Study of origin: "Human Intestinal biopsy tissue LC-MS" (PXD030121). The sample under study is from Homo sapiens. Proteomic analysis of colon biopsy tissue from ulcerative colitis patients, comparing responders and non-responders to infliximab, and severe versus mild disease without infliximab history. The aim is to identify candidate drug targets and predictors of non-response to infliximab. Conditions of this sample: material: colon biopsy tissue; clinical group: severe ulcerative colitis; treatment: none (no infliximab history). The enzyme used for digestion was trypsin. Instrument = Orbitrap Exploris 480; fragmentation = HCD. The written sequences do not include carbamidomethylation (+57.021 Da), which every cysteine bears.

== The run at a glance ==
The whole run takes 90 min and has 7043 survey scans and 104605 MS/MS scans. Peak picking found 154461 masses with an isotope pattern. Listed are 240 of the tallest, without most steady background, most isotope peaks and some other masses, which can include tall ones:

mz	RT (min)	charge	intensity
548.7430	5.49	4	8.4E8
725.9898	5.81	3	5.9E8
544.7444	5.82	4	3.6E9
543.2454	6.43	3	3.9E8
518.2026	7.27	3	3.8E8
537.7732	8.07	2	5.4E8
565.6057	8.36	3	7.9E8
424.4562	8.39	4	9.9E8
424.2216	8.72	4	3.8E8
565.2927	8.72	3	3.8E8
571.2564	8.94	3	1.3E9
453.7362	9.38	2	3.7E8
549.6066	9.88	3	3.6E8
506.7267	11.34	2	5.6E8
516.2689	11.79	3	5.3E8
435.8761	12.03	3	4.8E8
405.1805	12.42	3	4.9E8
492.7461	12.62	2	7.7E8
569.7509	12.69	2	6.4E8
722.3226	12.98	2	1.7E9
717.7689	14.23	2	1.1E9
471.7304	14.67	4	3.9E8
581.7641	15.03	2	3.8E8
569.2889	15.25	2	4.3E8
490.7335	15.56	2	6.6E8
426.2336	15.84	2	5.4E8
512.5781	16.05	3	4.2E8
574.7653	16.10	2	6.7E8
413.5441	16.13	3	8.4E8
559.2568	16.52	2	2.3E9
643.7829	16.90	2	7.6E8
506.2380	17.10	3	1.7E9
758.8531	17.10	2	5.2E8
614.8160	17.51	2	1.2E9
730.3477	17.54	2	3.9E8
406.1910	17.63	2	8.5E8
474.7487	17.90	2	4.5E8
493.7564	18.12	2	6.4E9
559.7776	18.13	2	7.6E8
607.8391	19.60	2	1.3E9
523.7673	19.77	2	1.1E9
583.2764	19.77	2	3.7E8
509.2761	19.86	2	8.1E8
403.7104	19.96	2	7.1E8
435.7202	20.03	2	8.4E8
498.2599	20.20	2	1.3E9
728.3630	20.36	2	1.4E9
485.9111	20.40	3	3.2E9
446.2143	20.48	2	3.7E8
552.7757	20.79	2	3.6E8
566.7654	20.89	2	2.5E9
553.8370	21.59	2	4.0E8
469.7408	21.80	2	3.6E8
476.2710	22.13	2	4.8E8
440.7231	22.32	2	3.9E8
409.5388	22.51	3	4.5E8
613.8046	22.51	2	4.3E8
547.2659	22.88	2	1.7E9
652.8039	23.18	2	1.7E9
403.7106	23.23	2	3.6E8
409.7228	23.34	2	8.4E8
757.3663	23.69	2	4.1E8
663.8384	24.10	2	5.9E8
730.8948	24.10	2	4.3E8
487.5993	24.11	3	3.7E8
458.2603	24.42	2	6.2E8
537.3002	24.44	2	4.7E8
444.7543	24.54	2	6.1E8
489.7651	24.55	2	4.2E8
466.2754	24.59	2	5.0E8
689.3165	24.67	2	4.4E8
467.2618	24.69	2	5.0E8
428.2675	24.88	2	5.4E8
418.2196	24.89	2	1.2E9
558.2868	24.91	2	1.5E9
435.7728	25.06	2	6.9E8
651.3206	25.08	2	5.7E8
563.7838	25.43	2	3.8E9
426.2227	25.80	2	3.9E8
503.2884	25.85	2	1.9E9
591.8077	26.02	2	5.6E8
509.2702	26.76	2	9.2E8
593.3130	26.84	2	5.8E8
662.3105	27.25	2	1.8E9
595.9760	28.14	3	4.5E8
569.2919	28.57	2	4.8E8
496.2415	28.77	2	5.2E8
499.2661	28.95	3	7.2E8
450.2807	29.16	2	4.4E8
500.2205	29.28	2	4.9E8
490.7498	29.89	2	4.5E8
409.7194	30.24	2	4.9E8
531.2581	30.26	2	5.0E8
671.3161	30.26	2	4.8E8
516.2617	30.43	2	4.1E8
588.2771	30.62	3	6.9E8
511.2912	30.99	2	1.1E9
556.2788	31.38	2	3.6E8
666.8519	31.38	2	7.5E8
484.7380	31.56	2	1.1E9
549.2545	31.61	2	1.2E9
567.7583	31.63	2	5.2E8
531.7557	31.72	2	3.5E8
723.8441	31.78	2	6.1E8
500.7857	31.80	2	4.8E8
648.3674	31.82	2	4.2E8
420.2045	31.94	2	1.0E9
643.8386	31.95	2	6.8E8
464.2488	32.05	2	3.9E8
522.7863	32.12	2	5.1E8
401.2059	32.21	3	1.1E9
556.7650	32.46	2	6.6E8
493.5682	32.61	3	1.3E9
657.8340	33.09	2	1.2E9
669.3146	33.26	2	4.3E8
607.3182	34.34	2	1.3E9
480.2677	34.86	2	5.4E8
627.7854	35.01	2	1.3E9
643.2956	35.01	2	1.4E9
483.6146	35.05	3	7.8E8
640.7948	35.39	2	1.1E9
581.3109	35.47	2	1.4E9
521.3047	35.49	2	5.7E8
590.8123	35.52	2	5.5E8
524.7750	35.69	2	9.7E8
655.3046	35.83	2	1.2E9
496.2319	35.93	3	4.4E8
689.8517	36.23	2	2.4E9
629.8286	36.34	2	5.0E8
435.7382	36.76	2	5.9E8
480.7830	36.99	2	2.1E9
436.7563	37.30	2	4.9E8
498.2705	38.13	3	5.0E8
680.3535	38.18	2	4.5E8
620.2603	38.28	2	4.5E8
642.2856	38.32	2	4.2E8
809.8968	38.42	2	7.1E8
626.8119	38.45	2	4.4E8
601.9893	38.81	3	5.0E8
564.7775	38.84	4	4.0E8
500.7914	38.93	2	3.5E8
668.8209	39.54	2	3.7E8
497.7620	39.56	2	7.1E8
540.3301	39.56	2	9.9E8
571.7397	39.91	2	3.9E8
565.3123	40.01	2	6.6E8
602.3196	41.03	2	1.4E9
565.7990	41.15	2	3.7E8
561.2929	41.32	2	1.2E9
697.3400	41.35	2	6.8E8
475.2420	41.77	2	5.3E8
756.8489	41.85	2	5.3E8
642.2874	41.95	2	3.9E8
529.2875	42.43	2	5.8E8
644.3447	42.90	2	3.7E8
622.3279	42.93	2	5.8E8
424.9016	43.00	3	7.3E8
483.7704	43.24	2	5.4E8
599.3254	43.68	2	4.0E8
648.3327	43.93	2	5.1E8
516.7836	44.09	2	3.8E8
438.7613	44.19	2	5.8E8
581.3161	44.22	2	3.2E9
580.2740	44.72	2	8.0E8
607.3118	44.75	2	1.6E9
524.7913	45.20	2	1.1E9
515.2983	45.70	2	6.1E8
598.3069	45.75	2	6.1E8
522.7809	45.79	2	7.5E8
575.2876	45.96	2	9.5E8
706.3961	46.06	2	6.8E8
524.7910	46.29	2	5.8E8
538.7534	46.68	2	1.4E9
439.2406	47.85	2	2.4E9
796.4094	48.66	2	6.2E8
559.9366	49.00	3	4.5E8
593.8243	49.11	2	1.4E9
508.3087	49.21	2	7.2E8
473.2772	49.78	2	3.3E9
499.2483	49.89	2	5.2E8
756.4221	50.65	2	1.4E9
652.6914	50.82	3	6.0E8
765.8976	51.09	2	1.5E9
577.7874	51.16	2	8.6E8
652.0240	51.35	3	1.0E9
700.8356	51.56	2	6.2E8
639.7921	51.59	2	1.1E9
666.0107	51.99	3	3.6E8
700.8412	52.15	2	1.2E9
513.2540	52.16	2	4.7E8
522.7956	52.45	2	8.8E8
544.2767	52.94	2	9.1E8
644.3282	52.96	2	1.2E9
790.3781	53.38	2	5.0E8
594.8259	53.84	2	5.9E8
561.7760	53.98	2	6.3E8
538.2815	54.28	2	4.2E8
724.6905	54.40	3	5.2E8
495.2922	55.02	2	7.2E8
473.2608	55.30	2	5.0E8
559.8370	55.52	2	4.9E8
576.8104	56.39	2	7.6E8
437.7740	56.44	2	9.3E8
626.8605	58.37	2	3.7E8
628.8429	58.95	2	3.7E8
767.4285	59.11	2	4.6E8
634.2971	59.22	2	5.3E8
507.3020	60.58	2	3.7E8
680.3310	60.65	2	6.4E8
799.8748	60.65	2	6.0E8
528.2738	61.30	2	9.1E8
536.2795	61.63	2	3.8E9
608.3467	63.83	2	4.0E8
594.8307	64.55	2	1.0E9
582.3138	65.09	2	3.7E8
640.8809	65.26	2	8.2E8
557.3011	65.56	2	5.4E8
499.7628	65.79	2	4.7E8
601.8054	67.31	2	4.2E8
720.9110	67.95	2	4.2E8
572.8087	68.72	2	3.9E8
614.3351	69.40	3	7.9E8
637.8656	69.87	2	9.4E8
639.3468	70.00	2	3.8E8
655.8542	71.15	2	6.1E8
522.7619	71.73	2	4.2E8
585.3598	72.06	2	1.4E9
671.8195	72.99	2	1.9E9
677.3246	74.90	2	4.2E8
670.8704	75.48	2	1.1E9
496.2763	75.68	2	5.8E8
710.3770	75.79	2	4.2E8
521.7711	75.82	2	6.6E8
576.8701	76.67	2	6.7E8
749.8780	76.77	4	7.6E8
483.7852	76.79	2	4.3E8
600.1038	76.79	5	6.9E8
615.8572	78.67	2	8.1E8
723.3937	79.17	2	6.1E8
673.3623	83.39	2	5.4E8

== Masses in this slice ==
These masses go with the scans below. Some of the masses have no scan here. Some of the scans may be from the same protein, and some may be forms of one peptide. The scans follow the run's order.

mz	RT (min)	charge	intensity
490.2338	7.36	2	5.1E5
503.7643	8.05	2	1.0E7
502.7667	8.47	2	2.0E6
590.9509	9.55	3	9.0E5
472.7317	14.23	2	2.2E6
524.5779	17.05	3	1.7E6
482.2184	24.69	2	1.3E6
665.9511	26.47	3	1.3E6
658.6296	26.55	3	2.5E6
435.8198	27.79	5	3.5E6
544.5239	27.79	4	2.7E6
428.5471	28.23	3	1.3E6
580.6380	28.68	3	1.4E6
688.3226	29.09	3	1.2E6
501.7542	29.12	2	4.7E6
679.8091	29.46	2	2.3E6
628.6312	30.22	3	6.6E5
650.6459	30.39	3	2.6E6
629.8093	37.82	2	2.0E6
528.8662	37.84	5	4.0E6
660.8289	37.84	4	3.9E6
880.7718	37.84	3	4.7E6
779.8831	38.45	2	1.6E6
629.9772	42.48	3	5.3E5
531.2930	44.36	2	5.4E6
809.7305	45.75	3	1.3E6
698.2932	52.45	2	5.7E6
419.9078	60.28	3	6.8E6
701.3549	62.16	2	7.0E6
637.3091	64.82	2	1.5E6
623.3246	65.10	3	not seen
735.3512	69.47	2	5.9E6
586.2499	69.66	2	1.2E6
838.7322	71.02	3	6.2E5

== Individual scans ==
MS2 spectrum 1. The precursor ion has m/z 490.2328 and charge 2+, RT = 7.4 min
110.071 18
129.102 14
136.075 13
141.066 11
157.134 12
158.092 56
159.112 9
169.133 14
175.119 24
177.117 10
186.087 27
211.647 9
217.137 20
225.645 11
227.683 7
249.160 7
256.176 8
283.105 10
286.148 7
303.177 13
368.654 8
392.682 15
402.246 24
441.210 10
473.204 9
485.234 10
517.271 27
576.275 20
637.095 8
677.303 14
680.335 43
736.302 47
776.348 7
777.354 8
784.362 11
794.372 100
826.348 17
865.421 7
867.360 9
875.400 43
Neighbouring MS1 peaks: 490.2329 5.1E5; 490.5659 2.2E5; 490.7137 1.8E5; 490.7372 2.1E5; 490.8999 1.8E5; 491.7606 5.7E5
Sequences that fit:
1. NANYDVQR (0.99)
Source protein: LRP chaperone MESD (MESD, Q14696)
Peaks accounted for: 136.075 imm(Y); 158.092 a2; 175.119 y1; 186.087 b2; 283.105 b3-NH3; 286.148 y2-NH3; 303.177 y2; 402.246 y3; 517.271 y4; 680.335 y5; 777.354 y6-NH3; 794.372 y6; 865.421 y7

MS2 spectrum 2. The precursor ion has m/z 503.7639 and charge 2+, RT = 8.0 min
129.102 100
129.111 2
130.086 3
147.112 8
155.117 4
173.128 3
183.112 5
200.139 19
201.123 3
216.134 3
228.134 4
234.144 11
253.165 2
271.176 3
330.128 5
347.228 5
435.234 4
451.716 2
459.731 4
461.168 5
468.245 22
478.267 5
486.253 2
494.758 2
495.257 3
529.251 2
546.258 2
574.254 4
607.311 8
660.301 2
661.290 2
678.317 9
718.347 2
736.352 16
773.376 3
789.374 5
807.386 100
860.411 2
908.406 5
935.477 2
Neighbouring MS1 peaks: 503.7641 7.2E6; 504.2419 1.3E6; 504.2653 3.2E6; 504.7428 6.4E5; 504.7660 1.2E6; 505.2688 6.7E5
Sequences that fit:
1. AKAEEMLSK (0.99)
Source protein: Growth factor receptor-bound protein 2 (GRB2, P62993)
Peaks accounted for: 129.102 y1-H2O; 130.086 y1-NH3; 147.112 y1; 173.128 internal LS-CO; 183.112 b2-NH3; 200.139 b2; 201.123 internal LS; 216.134 y2-H2O; 234.144 y2; 253.165 b3-H2O; 271.176 b3; 330.128 internal AEE; 347.228 y3; 459.731 y8-NH3++; 461.168 internal AEEM; 468.245 y8++; 478.267 y4; 494.758 parent-H2O++; 495.257 parent-H2O++ M+1; 607.311 y5; 660.301 b6; 718.347 y6-H2O; 736.352 y6; 773.376 b7; 789.374 y7-H2O; 807.386 y7; 860.411 b8; 935.477 y8

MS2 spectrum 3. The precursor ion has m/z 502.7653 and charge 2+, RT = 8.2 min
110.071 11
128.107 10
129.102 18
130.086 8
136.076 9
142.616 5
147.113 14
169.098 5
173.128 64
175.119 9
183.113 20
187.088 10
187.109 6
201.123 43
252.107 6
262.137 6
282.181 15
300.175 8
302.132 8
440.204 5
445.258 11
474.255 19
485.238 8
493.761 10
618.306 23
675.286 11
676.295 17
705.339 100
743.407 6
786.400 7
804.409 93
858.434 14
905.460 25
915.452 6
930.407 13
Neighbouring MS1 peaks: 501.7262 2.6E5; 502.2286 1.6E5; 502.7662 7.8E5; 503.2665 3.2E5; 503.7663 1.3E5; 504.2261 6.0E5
Sequences that fit:
1. VTVSGSPTEK (0.99)
Source protein: LRP chaperone MESD (MESD, Q14696)
Peaks accounted for: 129.102 y1-H2O; 130.086 y1-NH3; 147.113 y1; 169.098 internal VS-H2O; 173.128 a2; 183.113 b2-H2O; 187.109 internal VS; 201.123 b2; 282.181 b3-H2O; 474.255 y4; 493.761 parent-H2O++; 618.306 y6; 705.339 y7; 786.400 y8-H2O; 804.409 y8; 905.460 y9

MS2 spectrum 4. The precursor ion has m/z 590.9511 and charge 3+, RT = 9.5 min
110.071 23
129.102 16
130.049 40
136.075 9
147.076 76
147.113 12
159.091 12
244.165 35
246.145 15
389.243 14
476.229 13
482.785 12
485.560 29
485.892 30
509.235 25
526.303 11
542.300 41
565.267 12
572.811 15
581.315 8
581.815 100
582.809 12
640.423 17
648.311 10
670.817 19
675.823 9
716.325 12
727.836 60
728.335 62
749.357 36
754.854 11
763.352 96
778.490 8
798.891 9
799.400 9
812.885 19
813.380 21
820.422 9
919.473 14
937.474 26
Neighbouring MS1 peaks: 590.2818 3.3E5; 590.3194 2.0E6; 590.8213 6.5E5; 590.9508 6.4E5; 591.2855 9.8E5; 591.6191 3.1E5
Sequences that fit:
1. GRPAPGFHHGDGPGNAVQ (0.90)
Source protein: Far upstream element-binding protein 1 (FUBP1, Q96AE4)
Peaks accounted for: 110.071 imm(H); 130.049 y1-NH3; 147.076 y1; 246.145 y2; 565.267 b11++; 670.817 b14++; 727.836 b15++; 728.335 b15++ M+1; 754.854 b16-NH3++; 763.352 b16++; 812.885 b17++; 813.380 b17++ M+1; 820.422 b8

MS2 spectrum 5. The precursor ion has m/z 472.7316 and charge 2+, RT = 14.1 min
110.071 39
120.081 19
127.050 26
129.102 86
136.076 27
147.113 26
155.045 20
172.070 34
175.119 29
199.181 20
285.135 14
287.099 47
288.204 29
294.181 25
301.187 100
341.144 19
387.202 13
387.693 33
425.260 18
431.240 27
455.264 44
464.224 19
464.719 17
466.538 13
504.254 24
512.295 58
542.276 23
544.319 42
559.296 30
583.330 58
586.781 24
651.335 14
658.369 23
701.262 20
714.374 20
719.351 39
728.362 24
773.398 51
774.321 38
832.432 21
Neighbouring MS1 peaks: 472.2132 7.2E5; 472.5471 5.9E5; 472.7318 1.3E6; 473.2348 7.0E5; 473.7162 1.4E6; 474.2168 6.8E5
Sequences that fit:
1. GNDVQHFK (0.99)
Source protein: Growth factor receptor-bound protein 2 (GRB2, P62993)
Peaks accounted for: 110.071 imm(H); 120.081 imm(F); 129.102 y1-H2O; 147.113 y1; 155.045 b2-NH3; 172.070 b2; 287.099 b3; 294.181 y2; 387.202 y6++; 431.240 y3; 464.224 parent-NH3++; 542.276 y4-NH3; 559.296 y4; 658.369 y5; 773.398 y6

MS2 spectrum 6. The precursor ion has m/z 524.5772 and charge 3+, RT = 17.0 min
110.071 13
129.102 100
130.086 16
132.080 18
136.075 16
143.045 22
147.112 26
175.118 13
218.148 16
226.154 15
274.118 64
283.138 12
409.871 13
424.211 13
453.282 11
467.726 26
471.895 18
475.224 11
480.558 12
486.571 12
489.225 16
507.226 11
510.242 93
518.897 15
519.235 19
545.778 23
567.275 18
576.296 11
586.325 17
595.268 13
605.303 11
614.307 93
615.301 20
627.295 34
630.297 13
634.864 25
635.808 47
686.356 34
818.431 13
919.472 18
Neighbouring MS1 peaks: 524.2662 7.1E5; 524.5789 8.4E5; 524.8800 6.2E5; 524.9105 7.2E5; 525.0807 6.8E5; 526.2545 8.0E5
Sequences that fit:
1. DWHRPCLK[Carbamyl]CEK (0.35)
2. another sequence or form (0.65)
Source protein: Cysteine-rich protein 1 (CRIP1, P50238), if the peptide is right
Peaks accounted for: 110.071 imm(H); 129.102 y1-H2O; 130.086 y1-NH3; 147.112 y1; 274.118 a2; 489.225 y7++; 518.897 parent-NH3+++; 519.235 parent-NH3+++ M+1; 567.275 y8++; 595.268 b4; 627.295 y9-NH3++; 635.808 y9++

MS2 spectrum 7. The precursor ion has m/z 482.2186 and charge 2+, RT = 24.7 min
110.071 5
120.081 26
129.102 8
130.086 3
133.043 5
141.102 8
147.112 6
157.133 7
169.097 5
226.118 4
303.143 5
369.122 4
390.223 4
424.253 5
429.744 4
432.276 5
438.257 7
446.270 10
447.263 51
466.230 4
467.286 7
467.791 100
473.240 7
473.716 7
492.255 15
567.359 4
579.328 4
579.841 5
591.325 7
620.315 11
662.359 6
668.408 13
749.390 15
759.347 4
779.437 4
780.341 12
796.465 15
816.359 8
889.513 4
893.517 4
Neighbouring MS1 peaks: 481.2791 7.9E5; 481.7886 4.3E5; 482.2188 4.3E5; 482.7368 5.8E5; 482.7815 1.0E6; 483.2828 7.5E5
Sequences that fit:
1. FGNDVQHF (0.60)
2. another sequence or form (0.40)
Source protein: Growth factor receptor-bound protein 2 (GRB2, P62993), if the peptide is right
Peaks accounted for: 110.071 imm(H); 120.081 imm(F); 303.143 y2; 759.347 y6; 780.341 b7-H2O; 816.359 y7

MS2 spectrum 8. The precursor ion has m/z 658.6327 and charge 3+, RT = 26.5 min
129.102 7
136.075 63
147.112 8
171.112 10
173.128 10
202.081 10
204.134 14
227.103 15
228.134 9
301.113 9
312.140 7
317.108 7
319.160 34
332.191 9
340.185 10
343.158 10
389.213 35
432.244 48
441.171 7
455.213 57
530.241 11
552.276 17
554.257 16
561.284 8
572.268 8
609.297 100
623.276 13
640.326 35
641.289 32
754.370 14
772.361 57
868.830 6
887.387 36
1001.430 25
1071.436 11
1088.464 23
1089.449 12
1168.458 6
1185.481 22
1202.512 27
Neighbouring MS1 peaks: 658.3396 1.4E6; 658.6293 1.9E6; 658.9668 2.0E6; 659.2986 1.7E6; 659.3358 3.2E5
Sequences that fit:
1. IGGDAGTSLNSNDYGYGGQK (0.99)
Source protein: Far upstream element-binding protein 1 (FUBP1, Q96AE4)
Peaks accounted for: 129.102 y1-H2O; 136.075 imm(Y); 147.112 y1; 171.112 b2; 202.081 internal NS; 228.134 b3; 301.113 internal GGDA; 317.108 internal SND; 332.191 y3; 343.158 b4; 389.213 y4; 552.276 y5; 554.257 b7-H2O; 572.268 b7; 609.297 y6; 641.289 b8-H2O; 754.370 b9-H2O; 772.361 y7; 887.387 y8; 1001.430 y9; 1071.436 y10-NH3; 1088.464 y10

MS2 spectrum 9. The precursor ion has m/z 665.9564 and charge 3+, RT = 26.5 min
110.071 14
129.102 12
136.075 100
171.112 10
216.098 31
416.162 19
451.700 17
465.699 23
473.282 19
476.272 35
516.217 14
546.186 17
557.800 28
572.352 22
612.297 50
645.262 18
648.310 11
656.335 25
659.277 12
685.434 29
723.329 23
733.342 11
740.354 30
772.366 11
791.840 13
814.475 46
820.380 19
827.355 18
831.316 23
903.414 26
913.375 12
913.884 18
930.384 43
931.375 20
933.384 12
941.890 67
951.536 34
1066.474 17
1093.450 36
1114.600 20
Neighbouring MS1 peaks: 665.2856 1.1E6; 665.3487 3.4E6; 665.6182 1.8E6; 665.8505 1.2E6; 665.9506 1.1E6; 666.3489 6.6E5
Sequences that fit:
1. IGGDAGTSLNSNDYGYGGQK with a sodium ion in place of a proton (+21.982 Da); the site is not settled (0.40)
2. another sequence or form (0.60)
Source protein: Far upstream element-binding protein 1 (FUBP1, Q96AE4), if the peptide is right
Peaks accounted for: 129.102 y1-H2O; 136.075 imm(Y); 171.112 b2; 772.366 y7; 791.840 y15++; 827.355 y16++; 913.375 y18++; 913.884 y18++ M+1; 933.384 y19-NH3++; 941.890 y19++

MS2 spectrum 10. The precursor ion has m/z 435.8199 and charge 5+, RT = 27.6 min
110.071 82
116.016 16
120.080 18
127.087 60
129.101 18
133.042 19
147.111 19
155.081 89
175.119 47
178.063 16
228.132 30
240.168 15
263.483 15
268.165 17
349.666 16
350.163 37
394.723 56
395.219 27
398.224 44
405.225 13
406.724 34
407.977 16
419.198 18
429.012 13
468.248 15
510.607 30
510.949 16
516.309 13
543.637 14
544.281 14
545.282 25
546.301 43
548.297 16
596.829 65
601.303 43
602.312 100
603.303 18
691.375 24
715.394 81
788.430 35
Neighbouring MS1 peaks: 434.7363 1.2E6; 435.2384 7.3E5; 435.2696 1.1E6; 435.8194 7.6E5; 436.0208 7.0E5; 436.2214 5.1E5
Sequences that fit:
1. CQEEVSHIPAVHPGSFRPK (0.90)
Source protein: HLA class II histocompatibility antigen gamma chain (CD74, P04233)
Peaks accounted for: 110.071 imm(H); 120.080 imm(F); 129.101 y1-H2O; 133.042 a1; 147.111 y1; 263.483 y7+++; 268.165 internal PAV; 394.723 y7++; 398.224 y11+++; 510.607 y14+++; 543.637 y15+++; 548.297 y10++; 596.829 y11++; 691.375 y6; 788.430 y7

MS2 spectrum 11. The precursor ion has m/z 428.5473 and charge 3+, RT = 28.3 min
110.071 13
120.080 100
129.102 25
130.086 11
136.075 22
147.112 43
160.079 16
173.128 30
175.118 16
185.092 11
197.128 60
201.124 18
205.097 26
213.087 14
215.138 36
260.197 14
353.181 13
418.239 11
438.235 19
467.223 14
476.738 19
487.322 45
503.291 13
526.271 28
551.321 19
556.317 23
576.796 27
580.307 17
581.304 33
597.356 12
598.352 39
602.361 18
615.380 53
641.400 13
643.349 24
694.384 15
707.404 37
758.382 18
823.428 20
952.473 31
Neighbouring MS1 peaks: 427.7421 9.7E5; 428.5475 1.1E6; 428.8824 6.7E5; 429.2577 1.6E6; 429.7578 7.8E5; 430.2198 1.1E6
Sequences that fit:
1. MTVEEIYKDR (0.99)
Source protein: Flotillin-1 (FLOT1, O75955)
Peaks accounted for: 136.075 imm(Y); 175.118 y1; 205.097 a2; 418.239 y3; 476.738 y7++; 526.271 y8++; 576.796 y9++; 581.304 y4; 694.384 y5; 823.428 y6; 952.473 y7

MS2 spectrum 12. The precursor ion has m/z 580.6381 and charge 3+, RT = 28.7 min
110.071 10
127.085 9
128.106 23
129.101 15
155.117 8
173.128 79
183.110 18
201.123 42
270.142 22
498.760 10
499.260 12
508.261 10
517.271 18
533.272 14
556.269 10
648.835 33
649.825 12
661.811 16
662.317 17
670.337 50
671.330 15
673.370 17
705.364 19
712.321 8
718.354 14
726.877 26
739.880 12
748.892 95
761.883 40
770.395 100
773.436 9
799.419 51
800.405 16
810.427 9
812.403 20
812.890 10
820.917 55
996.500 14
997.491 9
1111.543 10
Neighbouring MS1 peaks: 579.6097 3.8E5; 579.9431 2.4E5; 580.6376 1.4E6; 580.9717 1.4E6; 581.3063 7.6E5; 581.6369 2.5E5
Sequences that fit:
1. VTSLGK[Carbamyl]DWHRPCLK (0.85)
2. another sequence or form (0.15)
Source protein: Cysteine-rich protein 1 (CRIP1, P50238)
Peaks accounted for: 110.071 imm(H); 129.101 y1-H2O; 173.128 a2; 183.110 b2-H2O; 201.123 b2; 270.142 b3-H2O; 498.760 y7++; 499.260 y7++ M+1; 517.271 y4; 556.269 y8++; 661.811 y10-NH3++; 662.317 y10-NH3++ M+1; 670.337 y10++; 673.370 y5; 718.354 y11-NH3++; 726.877 y11++; 761.883 y12-NH3++; 770.395 y12++; 810.427 y6; 812.403 y13-NH3++; 820.917 y13++; 996.500 y7; 1111.543 y8

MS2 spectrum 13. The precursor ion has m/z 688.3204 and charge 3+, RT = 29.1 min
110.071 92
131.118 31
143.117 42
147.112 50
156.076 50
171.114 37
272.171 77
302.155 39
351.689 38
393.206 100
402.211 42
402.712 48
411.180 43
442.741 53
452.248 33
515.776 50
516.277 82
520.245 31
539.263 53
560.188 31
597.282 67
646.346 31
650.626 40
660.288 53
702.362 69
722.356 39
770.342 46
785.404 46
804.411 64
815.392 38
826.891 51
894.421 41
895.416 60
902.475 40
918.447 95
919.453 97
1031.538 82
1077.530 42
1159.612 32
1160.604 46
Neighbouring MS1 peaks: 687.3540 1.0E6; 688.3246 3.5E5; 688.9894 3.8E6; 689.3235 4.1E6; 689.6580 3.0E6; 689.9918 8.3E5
Sequences that fit:
1. LCHLYQDHMQYIGEGAK (0.90)
Source protein: Protein Wnt-5a (WNT5A, P41221)
Peaks accounted for: 110.071 imm(H); 147.112 y1; 411.180 b3; 597.282 y15+++; 650.626 y16+++; 770.342 y13++; 815.392 b6; 826.891 y14++; 895.416 y15++
Probably co-isolated: HIHSQVTVQINSAEQEIK, 3+, precursor 687.69. Ions: 702.362 b6; 804.411 y7; 918.447 y8; 1031.538 y9

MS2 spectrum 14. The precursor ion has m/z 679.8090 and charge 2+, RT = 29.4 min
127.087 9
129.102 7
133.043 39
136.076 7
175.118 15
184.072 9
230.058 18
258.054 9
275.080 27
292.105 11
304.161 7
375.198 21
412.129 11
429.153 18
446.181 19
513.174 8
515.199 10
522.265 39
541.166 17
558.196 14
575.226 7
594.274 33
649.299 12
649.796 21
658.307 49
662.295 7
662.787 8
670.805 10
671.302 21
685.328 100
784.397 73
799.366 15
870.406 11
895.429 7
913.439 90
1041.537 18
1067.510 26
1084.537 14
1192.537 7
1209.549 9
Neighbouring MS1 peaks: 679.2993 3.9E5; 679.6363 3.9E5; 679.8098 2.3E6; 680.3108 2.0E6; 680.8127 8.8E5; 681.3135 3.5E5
Sequences that fit:
1. CNK[Carbamyl]EVYFAER (0.90)
Source protein: Cysteine-rich protein 1 (CRIP1, P50238)
Peaks accounted for: 133.043 a1; 136.076 imm(Y); 175.118 y1; 258.054 b2-NH3; 275.080 b2; 304.161 y2; 375.198 y3; 429.153 b3-NH3; 446.181 b3; 522.265 y4; 558.196 b4-NH3; 575.226 b4; 670.805 parent-H2O++; 671.302 parent-NH3++; 685.328 y5; 784.397 y6; 895.429 y7-H2O; 913.439 y7; 1067.510 y8-NH3; 1084.537 y8

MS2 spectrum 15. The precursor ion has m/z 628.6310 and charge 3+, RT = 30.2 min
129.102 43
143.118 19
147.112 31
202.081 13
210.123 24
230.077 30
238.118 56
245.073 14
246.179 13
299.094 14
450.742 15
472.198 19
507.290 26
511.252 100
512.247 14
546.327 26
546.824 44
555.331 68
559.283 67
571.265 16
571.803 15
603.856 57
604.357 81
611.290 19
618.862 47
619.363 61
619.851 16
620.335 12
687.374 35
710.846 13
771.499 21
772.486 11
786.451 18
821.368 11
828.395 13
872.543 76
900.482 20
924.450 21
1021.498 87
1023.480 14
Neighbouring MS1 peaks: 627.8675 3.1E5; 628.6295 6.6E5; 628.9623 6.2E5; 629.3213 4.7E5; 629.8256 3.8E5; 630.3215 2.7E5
Sequences that fit:
1. NDSFGTQLPPMHQQQR (0.90)
Source protein: a variant or close relative of Far upstream element-binding protein 1 (FUBP1, Q96AE4)
Peaks accounted for: 202.081 a2; 230.077 b2; 511.252 y8++; 559.283 y9-NH3++; 924.450 y7; 1021.498 y8

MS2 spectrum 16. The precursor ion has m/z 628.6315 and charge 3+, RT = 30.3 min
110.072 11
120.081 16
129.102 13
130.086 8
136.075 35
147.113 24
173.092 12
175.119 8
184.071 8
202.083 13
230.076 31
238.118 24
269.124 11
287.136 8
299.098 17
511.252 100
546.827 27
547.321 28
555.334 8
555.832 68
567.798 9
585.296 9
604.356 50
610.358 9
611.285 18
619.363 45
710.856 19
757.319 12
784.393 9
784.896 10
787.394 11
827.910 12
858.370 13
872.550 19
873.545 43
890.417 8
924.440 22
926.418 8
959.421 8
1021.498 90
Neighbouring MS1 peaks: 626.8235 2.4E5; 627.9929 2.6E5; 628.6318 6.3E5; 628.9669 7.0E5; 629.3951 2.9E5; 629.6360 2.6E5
The same precursor as scan 15 and at about the same time. The peaks in common include scan 15's b2, y7, y8 and y8++.
Sequences that fit:
1. NDSFGTQLPPMHQQQR (0.90)
Source protein: a variant or close relative of Far upstream element-binding protein 1 (FUBP1, Q96AE4)
Peaks accounted for: 110.072 imm(H); 120.081 imm(F); 175.119 y1; 202.083 a2; 230.076 b2; 269.124 internal GTQ-H2O; 287.136 internal GTQ; 299.098 b3-H2O; 511.252 y8++; 567.798 y9++; 710.856 y12++; 784.393 y13++; 784.896 y13++ M+1; 827.910 y14++; 924.440 y7; 1021.498 y8

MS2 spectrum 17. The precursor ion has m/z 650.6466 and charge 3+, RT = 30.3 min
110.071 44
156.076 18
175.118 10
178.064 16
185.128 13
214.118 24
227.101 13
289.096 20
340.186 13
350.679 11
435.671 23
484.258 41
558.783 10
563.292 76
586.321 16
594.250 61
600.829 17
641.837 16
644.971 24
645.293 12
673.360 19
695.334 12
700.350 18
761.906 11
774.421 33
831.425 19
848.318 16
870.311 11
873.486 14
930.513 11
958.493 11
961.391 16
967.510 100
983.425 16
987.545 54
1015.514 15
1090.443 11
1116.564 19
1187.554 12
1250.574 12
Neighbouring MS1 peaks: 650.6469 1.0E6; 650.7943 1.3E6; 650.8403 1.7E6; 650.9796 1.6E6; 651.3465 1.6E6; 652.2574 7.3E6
Sequences that fit:
1. CQEEVSHIPAVHPGSFR (0.90)
Source protein: HLA class II histocompatibility antigen gamma chain (CD74, P04233)
Peaks accounted for: 110.071 imm(H); 175.118 y1; 289.096 b2; 350.679 y6++; 435.671 b7++; 484.258 y9++; 563.292 y5; 644.971 parent-NH3+++; 700.350 y6; 831.425 y15++; 967.510 y9; 983.425 b8; 1250.574 b11

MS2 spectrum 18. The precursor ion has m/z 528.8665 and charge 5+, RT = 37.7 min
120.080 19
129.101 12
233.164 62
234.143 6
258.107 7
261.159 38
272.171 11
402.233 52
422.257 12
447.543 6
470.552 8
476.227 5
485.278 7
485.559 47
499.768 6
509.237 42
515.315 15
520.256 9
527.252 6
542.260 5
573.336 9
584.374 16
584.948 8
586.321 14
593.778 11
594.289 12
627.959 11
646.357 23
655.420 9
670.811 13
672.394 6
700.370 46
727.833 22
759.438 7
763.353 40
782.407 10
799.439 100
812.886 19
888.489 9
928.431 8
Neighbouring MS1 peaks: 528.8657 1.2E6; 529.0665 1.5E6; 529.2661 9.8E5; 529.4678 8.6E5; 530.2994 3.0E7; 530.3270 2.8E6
Relative to scan 4, the neutral mass is about 869.46 Da heavier. The peaks in common include scan 4's b14++, b15++, b16++ and b17++.
Sequences that fit:
1. GRPAPGFHHGDGPGNAVQEIMIPASK (0.90)
Source protein: Far upstream element-binding protein 1 (FUBP1, Q96AE4)
Peaks accounted for: 120.080 imm(F); 129.101 y1-H2O; 234.143 y2; 258.107 internal QE; 402.233 y4; 447.543 b14+++; 485.559 b15+++; 499.768 y9-H2O++; 509.237 b16+++; 515.315 y5; 542.260 b17+++; 584.948 b18+++; 593.778 b12++; 627.959 b19+++; 646.357 y6; 670.811 b14++; 727.833 b15++; 759.438 y7; 763.353 b16++; 812.886 b17++; 888.489 y8

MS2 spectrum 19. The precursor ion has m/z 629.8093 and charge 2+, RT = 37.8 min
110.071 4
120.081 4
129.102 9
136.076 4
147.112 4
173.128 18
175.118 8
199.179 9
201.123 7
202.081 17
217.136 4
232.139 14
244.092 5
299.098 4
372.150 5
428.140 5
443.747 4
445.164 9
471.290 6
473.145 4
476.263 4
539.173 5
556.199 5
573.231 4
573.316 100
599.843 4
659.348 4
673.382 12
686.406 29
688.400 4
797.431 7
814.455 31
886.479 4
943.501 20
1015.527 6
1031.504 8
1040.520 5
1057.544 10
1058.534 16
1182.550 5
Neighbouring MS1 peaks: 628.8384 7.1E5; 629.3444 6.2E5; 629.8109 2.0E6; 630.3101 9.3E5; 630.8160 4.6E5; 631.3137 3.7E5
Sequences that fit:
1. SNNEQLPMLGR (0.99)
Source protein: HLA class II histocompatibility antigen gamma chain (CD74, P04233)
Peaks accounted for: 175.118 y1; 202.081 b2; 232.139 y2; 244.092 internal NE; 299.098 b3-NH3; 372.150 internal NEQ; 428.140 b4-NH3; 445.164 b4; 476.263 y4; 556.199 b5-NH3; 573.316 y5; 686.406 y6; 797.431 y7-NH3; 814.455 y7; 943.501 y8; 1040.520 y9-NH3; 1057.544 y9

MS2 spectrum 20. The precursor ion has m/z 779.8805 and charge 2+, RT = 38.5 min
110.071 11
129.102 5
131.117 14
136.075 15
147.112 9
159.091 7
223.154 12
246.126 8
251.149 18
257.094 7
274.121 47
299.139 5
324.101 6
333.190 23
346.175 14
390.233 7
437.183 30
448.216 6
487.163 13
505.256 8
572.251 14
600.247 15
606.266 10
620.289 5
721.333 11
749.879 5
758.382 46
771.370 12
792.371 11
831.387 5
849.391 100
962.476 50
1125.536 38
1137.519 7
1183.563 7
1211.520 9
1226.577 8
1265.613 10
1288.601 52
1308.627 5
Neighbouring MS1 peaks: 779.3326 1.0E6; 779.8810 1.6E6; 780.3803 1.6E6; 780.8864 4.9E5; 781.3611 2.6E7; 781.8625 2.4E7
Sequences that fit:
1. HLK[Carbamyl]NTMETIDWK (0.40)
2. another sequence or form (0.60)
Source protein: HLA class II histocompatibility antigen gamma chain (CD74, P04233), if the peptide is right
Peaks accounted for: 110.071 imm(H); 129.102 y1-H2O; 147.112 y1; 159.091 imm(W); 223.154 a2; 251.149 b2; 333.190 y2; 448.216 y3; 771.370 parent-NH3++; 1137.519 y9; 1226.577 b10; 1308.627 y10

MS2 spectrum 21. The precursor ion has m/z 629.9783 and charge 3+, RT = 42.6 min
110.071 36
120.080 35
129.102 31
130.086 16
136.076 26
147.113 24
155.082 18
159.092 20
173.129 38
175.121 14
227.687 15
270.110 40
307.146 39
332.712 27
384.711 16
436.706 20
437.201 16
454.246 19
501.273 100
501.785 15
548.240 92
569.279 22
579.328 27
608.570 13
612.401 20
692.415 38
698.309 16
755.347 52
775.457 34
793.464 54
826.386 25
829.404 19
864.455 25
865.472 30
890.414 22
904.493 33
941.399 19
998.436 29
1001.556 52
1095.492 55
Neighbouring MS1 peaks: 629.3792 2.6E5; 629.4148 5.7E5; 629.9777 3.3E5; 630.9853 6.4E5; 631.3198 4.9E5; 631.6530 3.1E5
Sequences that fit:
1. LTIHNITPGDAGEYVCK (0.99)
Source protein: Adhesion G protein-coupled receptor F5 (ADGRF5, Q8IZF2)
Peaks accounted for: 110.071 imm(H); 129.102 y1-H2O; 130.086 y1-NH3; 136.076 imm(Y); 147.113 y1; 155.082 internal PG; 270.110 internal PGD; 307.146 y2; 548.240 y10++; 569.279 y4; 579.328 b5; 692.415 b6; 698.309 y5; 755.347 y6; 775.457 b7-H2O; 793.464 b7; 826.386 y7; 941.399 y8; 998.436 y9; 1095.492 y10

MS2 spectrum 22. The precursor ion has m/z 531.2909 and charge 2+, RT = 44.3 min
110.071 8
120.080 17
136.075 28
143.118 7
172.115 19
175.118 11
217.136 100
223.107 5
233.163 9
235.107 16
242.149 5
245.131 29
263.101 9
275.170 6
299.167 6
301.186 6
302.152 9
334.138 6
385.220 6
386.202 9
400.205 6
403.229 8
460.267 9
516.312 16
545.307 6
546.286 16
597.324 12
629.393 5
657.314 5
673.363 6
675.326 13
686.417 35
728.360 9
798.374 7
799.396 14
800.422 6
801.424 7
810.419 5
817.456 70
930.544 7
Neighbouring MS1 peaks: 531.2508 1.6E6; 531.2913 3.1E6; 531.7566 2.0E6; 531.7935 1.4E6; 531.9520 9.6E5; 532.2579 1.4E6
Sequences that fit:
1. MIMGIIQQK (0.90)
Source protein: Protein transport protein Sec24D (SEC24D, O94855)
Peaks accounted for: 217.136 a2; 242.149 internal IQ; 245.131 b2; 275.170 y2; 302.152 internal IMG; 385.220 y3-H2O; 386.202 y3-NH3; 403.229 y3; 516.312 y4; 629.393 y5; 686.417 y6; 817.456 y7; 930.544 y8

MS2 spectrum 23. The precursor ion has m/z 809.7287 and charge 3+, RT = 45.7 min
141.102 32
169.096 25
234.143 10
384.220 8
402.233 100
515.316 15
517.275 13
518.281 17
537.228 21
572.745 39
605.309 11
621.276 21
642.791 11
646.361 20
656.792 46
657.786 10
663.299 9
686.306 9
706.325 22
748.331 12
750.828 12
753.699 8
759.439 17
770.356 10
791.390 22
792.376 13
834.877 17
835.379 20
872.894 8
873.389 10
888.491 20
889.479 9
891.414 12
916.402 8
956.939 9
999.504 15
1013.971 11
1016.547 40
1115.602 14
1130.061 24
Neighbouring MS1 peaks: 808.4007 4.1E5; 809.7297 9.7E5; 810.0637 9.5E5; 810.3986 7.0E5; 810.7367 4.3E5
Compared with scan 18, the neutral mass is about 213.13 Da lighter. Recurring here: scan 18's y2, y4, y5, y6, y7 and y8. Moved by the same mass, divided by the ion's charge: that scan's b15++ to 621.276 (b13++ here), b16++ to 656.792 (b14++ here), b17++ to 706.325 (b15++ here).
Sequences that fit:
1. PAPGFHHGDGPGNAVQEIMIPASK (0.90)
Source protein: Far upstream element-binding protein 1 (FUBP1, Q96AE4)
Peaks accounted for: 141.102 a2; 169.096 b2; 234.143 y2; 384.220 y4-H2O; 402.233 y4; 515.316 y5; 621.276 b13++; 646.361 y6; 656.792 b14++; 706.325 b15++; 753.699 y22+++; 759.439 y7; 770.356 b16++; 834.877 b17++; 835.379 b17++ M+1; 888.491 y8; 891.414 b18++; 916.402 b9; 956.939 b19++; 999.504 y9-NH3; 1016.547 y9; 1115.602 y10; 1130.061 y22++

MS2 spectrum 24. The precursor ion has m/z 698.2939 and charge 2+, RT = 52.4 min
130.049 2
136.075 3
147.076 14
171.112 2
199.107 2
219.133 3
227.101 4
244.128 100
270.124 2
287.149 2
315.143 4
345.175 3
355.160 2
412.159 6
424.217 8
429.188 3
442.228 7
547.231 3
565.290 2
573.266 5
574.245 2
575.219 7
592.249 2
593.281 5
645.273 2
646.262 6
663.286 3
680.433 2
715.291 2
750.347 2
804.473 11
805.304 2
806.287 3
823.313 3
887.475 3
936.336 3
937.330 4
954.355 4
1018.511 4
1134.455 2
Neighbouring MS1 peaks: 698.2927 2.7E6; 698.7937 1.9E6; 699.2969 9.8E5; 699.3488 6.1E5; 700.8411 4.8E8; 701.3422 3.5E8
Sequences that fit:
1. QWNYACMPTPQ (0.99)
Source protein: Dermatopontin (DPT, Q07507)
Peaks accounted for: 130.049 y1-NH3; 136.075 imm(Y); 147.076 y1; 171.112 internal PT-CO; 199.107 internal PT; 227.101 y2-NH3; 244.128 y2; 287.149 a2; 315.143 b2; 345.175 y3; 412.159 b3-NH3; 424.217 y4-H2O; 429.188 b3; 442.228 y4; 573.266 y5; 575.219 b4-NH3; 592.249 b4; 645.273 b5-H2O; 646.262 b5-NH3; 663.286 b5; 715.291 y6-H2O; 805.304 b6-H2O; 806.287 b6-NH3; 823.313 b6; 937.330 b7-NH3; 954.355 b7; 1134.455 b9-H2O

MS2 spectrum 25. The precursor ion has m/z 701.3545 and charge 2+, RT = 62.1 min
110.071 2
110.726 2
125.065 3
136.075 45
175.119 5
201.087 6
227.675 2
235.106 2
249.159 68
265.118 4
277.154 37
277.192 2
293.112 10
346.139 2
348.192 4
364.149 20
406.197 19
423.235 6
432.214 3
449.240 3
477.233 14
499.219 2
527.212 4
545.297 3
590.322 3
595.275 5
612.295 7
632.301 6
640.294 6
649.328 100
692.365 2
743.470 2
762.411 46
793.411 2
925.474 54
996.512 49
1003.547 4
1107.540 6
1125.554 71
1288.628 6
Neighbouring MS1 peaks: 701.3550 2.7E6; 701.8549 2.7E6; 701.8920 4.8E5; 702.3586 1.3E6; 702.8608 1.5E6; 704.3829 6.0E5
Sequences that fit:
1. LYEAYLPETFR (0.99)
Source protein: Stromal membrane-associated protein 2 (SMAP2, Q8WU79)
Peaks accounted for: 136.075 imm(Y); 175.119 y1; 201.087 internal EA; 235.106 internal AY; 249.159 a2; 265.118 internal YE-CO; 277.154 b2; 293.112 internal YE; 346.139 internal YEA-H2O; 348.192 internal AYL; 364.149 internal YEA; 406.197 b3; 423.235 y3; 449.240 a4; 477.233 b4; 527.212 internal YEAY; 632.301 y5-NH3; 640.294 b5; 649.328 y5; 762.411 y6; 925.474 y7; 996.512 y8; 1107.540 y9-H2O; 1125.554 y9; 1288.628 y10

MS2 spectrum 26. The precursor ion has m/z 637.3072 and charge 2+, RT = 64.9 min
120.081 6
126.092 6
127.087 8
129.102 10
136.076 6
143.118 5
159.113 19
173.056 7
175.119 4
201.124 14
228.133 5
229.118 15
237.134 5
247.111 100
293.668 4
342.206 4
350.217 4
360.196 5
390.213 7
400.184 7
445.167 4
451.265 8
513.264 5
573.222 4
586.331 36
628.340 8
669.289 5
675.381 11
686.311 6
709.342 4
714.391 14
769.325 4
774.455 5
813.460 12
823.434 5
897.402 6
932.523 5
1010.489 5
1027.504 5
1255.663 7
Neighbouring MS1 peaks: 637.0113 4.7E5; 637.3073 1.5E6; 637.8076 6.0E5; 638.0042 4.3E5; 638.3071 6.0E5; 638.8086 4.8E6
Sequences that fit:
1. DLISNNEQLPM (0.65)
2. another sequence or form (0.35)
Source protein: HLA class II histocompatibility antigen gamma chain (CD74, P04233), if the peptide is right
Peaks accounted for: 201.124 a2; 229.118 b2; 247.111 y2; 342.206 b3; 360.196 y3; 445.167 internal SNNE; 897.402 b8-NH3; 1027.504 b9

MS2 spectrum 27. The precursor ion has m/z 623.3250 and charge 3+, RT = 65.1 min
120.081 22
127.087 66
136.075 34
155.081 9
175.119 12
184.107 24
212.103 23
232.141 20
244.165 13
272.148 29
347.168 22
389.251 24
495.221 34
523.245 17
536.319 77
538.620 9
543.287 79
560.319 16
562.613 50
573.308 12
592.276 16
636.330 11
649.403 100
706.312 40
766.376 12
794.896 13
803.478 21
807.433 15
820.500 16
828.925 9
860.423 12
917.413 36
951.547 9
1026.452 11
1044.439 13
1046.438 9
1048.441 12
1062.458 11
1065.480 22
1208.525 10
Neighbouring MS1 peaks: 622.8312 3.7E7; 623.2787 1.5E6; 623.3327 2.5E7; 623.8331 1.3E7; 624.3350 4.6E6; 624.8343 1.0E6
Sequences that fit:
1. NPPPNADPNMK[Carbamyl]LFTIR (0.90)
Source protein: Far upstream element-binding protein 1 (FUBP1, Q96AE4)
Peaks accounted for: 120.081 imm(F); 175.119 y1; 184.107 a2; 212.103 b2; 389.251 y3; 495.221 internal PPNAD; 536.319 y4; 573.308 y9-NH3++; 592.276 internal PPPNAD; 649.403 y5; 706.312 b7; 803.478 y6-NH3; 820.500 y6; 828.925 y14++; 917.413 b9; 951.547 y7; 1048.441 b10

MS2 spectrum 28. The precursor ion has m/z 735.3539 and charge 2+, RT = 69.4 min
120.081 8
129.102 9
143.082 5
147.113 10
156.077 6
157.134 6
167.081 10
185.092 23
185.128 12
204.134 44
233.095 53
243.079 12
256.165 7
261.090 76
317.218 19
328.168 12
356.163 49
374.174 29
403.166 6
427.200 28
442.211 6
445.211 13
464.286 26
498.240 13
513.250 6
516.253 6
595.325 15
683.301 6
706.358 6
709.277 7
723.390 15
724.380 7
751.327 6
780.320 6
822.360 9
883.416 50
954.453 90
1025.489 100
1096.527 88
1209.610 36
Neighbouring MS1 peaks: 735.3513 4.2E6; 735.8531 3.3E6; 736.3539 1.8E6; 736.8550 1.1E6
Sequences that fit:
1. EMLAAACQMFLGK (0.99)
Source protein: Flotillin-1 (FLOT1, O75955)
Peaks accounted for: 120.081 imm(F); 129.102 y1-H2O; 143.082 internal AA; 147.113 y1; 157.134 internal LA-CO; 185.128 internal LA; 204.134 y2; 233.095 a2; 243.079 b2-H2O; 256.165 internal LAA; 261.090 b2; 317.218 y3; 356.163 b3-H2O; 374.174 b3; 427.200 b4-H2O; 442.211 y7++; 445.211 b4; 464.286 y4; 498.240 b5-H2O; 513.250 y9++; 516.253 b5; 595.325 y5; 706.358 y6-NH3; 723.390 y6; 883.416 y7; 954.453 y8; 1025.489 y9; 1096.527 y10; 1209.610 y11

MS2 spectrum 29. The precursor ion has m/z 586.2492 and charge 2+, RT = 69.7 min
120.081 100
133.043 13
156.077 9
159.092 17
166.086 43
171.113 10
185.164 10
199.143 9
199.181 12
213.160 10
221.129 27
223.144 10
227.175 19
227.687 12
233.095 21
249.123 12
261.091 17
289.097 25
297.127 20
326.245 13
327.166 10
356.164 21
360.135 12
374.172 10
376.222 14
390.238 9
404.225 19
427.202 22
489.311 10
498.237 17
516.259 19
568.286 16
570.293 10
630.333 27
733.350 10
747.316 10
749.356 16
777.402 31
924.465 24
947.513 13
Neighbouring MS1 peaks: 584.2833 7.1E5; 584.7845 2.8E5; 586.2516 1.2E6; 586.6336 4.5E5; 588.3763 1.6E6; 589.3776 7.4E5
Compared with scan 28, this peptide measures about 298.21 Da lighter. Recurring here: scan 28's b2, b3 and b5.
Sequences that fit:
1. EMLAAACQMF (0.99)
Source protein: Flotillin-1 (FLOT1, O75955)
Peaks accounted for: 120.081 imm(F); 133.043 imm(C(cam)); 166.086 y1; 233.095 a2; 261.091 b2; 289.097 internal CQ; 297.127 y2; 356.164 b3-H2O; 360.135 internal ACQ; 374.172 b3; 427.202 b4-H2O; 498.237 b5-H2O; 516.259 b5; 747.316 b7

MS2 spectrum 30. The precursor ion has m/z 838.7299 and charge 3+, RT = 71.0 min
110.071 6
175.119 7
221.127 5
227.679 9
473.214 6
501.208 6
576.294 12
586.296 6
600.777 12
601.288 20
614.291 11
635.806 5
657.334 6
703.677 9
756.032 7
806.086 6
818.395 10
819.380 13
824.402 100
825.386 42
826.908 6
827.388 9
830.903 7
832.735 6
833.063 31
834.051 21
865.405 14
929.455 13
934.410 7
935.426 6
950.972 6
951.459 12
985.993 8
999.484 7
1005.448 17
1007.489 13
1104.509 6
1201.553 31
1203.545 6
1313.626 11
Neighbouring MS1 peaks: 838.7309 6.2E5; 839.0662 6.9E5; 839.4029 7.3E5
Sequences that fit:
1. EQSRRDDLEALGHMFMYFLR (0.80)
2. another sequence or form (0.20)
Source protein: Casein kinase I isoform gamma-1 (CSNK1G1, Q9HCP0) (or a close relative), if the peptide is right
Peaks accounted for: 110.071 imm(H); 175.119 y1; 600.777 b10++; 601.288 y9++; 657.334 b5; 832.735 parent-H2O+++; 833.063 parent-NH3+++; 929.455 y15++; 1007.489 y7; 1201.553 y9; 1313.626 b11

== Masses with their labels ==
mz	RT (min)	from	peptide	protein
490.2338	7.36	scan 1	NANYDVQR	MESD
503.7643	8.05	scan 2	AKAEEMLSK	GRB2
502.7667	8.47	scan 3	VTVSGSPTEK	MESD
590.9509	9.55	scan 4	GRPAPGFHHGDGPGNAVQ	FUBP1
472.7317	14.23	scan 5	GNDVQHFK	GRB2
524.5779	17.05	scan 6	DWHRPCLK[Carbamyl]CEK (only a guess)	CRIP1, if the peptide is right
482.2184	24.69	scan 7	FGNDVQHF (uncertain)	GRB2, if the peptide is right
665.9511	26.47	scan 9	IGGDAGTSLNSNDYGYGGQK + a sodium ion in place of a proton (+21.982 Da) (site open) (only a guess)	FUBP1, if the peptide is right
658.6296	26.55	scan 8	IGGDAGTSLNSNDYGYGGQK	FUBP1
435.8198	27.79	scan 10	CQEEVSHIPAVHPGSFRPK	CD74
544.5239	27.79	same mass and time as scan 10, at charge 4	CQEEVSHIPAVHPGSFRPK	CD74
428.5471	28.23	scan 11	MTVEEIYKDR	FLOT1
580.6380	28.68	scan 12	VTSLGK[Carbamyl]DWHRPCLK	CRIP1
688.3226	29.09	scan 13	LCHLYQDHMQYIGEGAK	WNT5A
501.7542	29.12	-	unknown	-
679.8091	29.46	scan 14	CNK[Carbamyl]EVYFAER	CRIP1
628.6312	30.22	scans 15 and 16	NDSFGTQLPPMHQQQR	a variant or close relative of FUBP1
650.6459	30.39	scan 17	CQEEVSHIPAVHPGSFR	CD74
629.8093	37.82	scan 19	SNNEQLPMLGR	CD74
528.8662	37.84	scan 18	GRPAPGFHHGDGPGNAVQEIMIPASK	FUBP1
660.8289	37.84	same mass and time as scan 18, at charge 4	GRPAPGFHHGDGPGNAVQEIMIPASK	FUBP1
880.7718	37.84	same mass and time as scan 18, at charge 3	GRPAPGFHHGDGPGNAVQEIMIPASK	FUBP1
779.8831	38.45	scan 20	HLK[Carbamyl]NTMETIDWK (only a guess)	CD74, if the peptide is right
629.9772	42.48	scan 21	LTIHNITPGDAGEYVCK	ADGRF5
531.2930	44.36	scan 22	MIMGIIQQK	SEC24D
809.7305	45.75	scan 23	PAPGFHHGDGPGNAVQEIMIPASK	FUBP1
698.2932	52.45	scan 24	QWNYACMPTPQ	DPT
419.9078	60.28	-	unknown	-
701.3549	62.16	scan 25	LYEAYLPETFR	SMAP2
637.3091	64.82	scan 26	DLISNNEQLPM (uncertain)	CD74, if the peptide is right
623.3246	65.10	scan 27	NPPPNADPNMK[Carbamyl]LFTIR	FUBP1
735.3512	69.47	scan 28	EMLAAACQMFLGK	FLOT1
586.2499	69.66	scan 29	EMLAAACQMF	FLOT1
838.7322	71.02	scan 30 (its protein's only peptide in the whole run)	EQSRRDDLEALGHMFMYFLR (uncertain)	CSNK1G1 (or a close relative), if the peptide is right (rests on one peptide)

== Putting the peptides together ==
- Scans 1 and 3: 2 peptides of LRP chaperone MESD (MESD, Q14696). These scans cover residues 118-127 and 142-149 of its 234 residues.
- Scans 2 and 5: 2 peptides of Growth factor receptor-bound protein 2 (GRB2, P62993). These scans cover residues 68-76 and 102-109 of its 217 residues. Scan 7 may belong here too.
- Scans 4, 8, 15, 16, 18, 23 and 27: 6 peptides of Far upstream element-binding protein 1 (FUBP1, Q96AE4) or of its close relatives. Scan 9 may belong here too.
- Scans 10, 17 and 19: 3 peptides of HLA class II histocompatibility antigen gamma chain (CD74, P04233). These scans cover residues 25-35 and 213-231 of its 296 residues. Scans 20 and 26 may belong here too.
- Scans 11, 28 and 29: 3 peptides of Flotillin-1 (FLOT1, O75955). These scans cover residues 79-91 and 115-124 of its 427 residues.
- Scans 12 and 14: 2 peptides of Cysteine-rich protein 1 (CRIP1, P50238). These scans cover residues 7-30 of its 77 residues. Scan 6 may belong here too.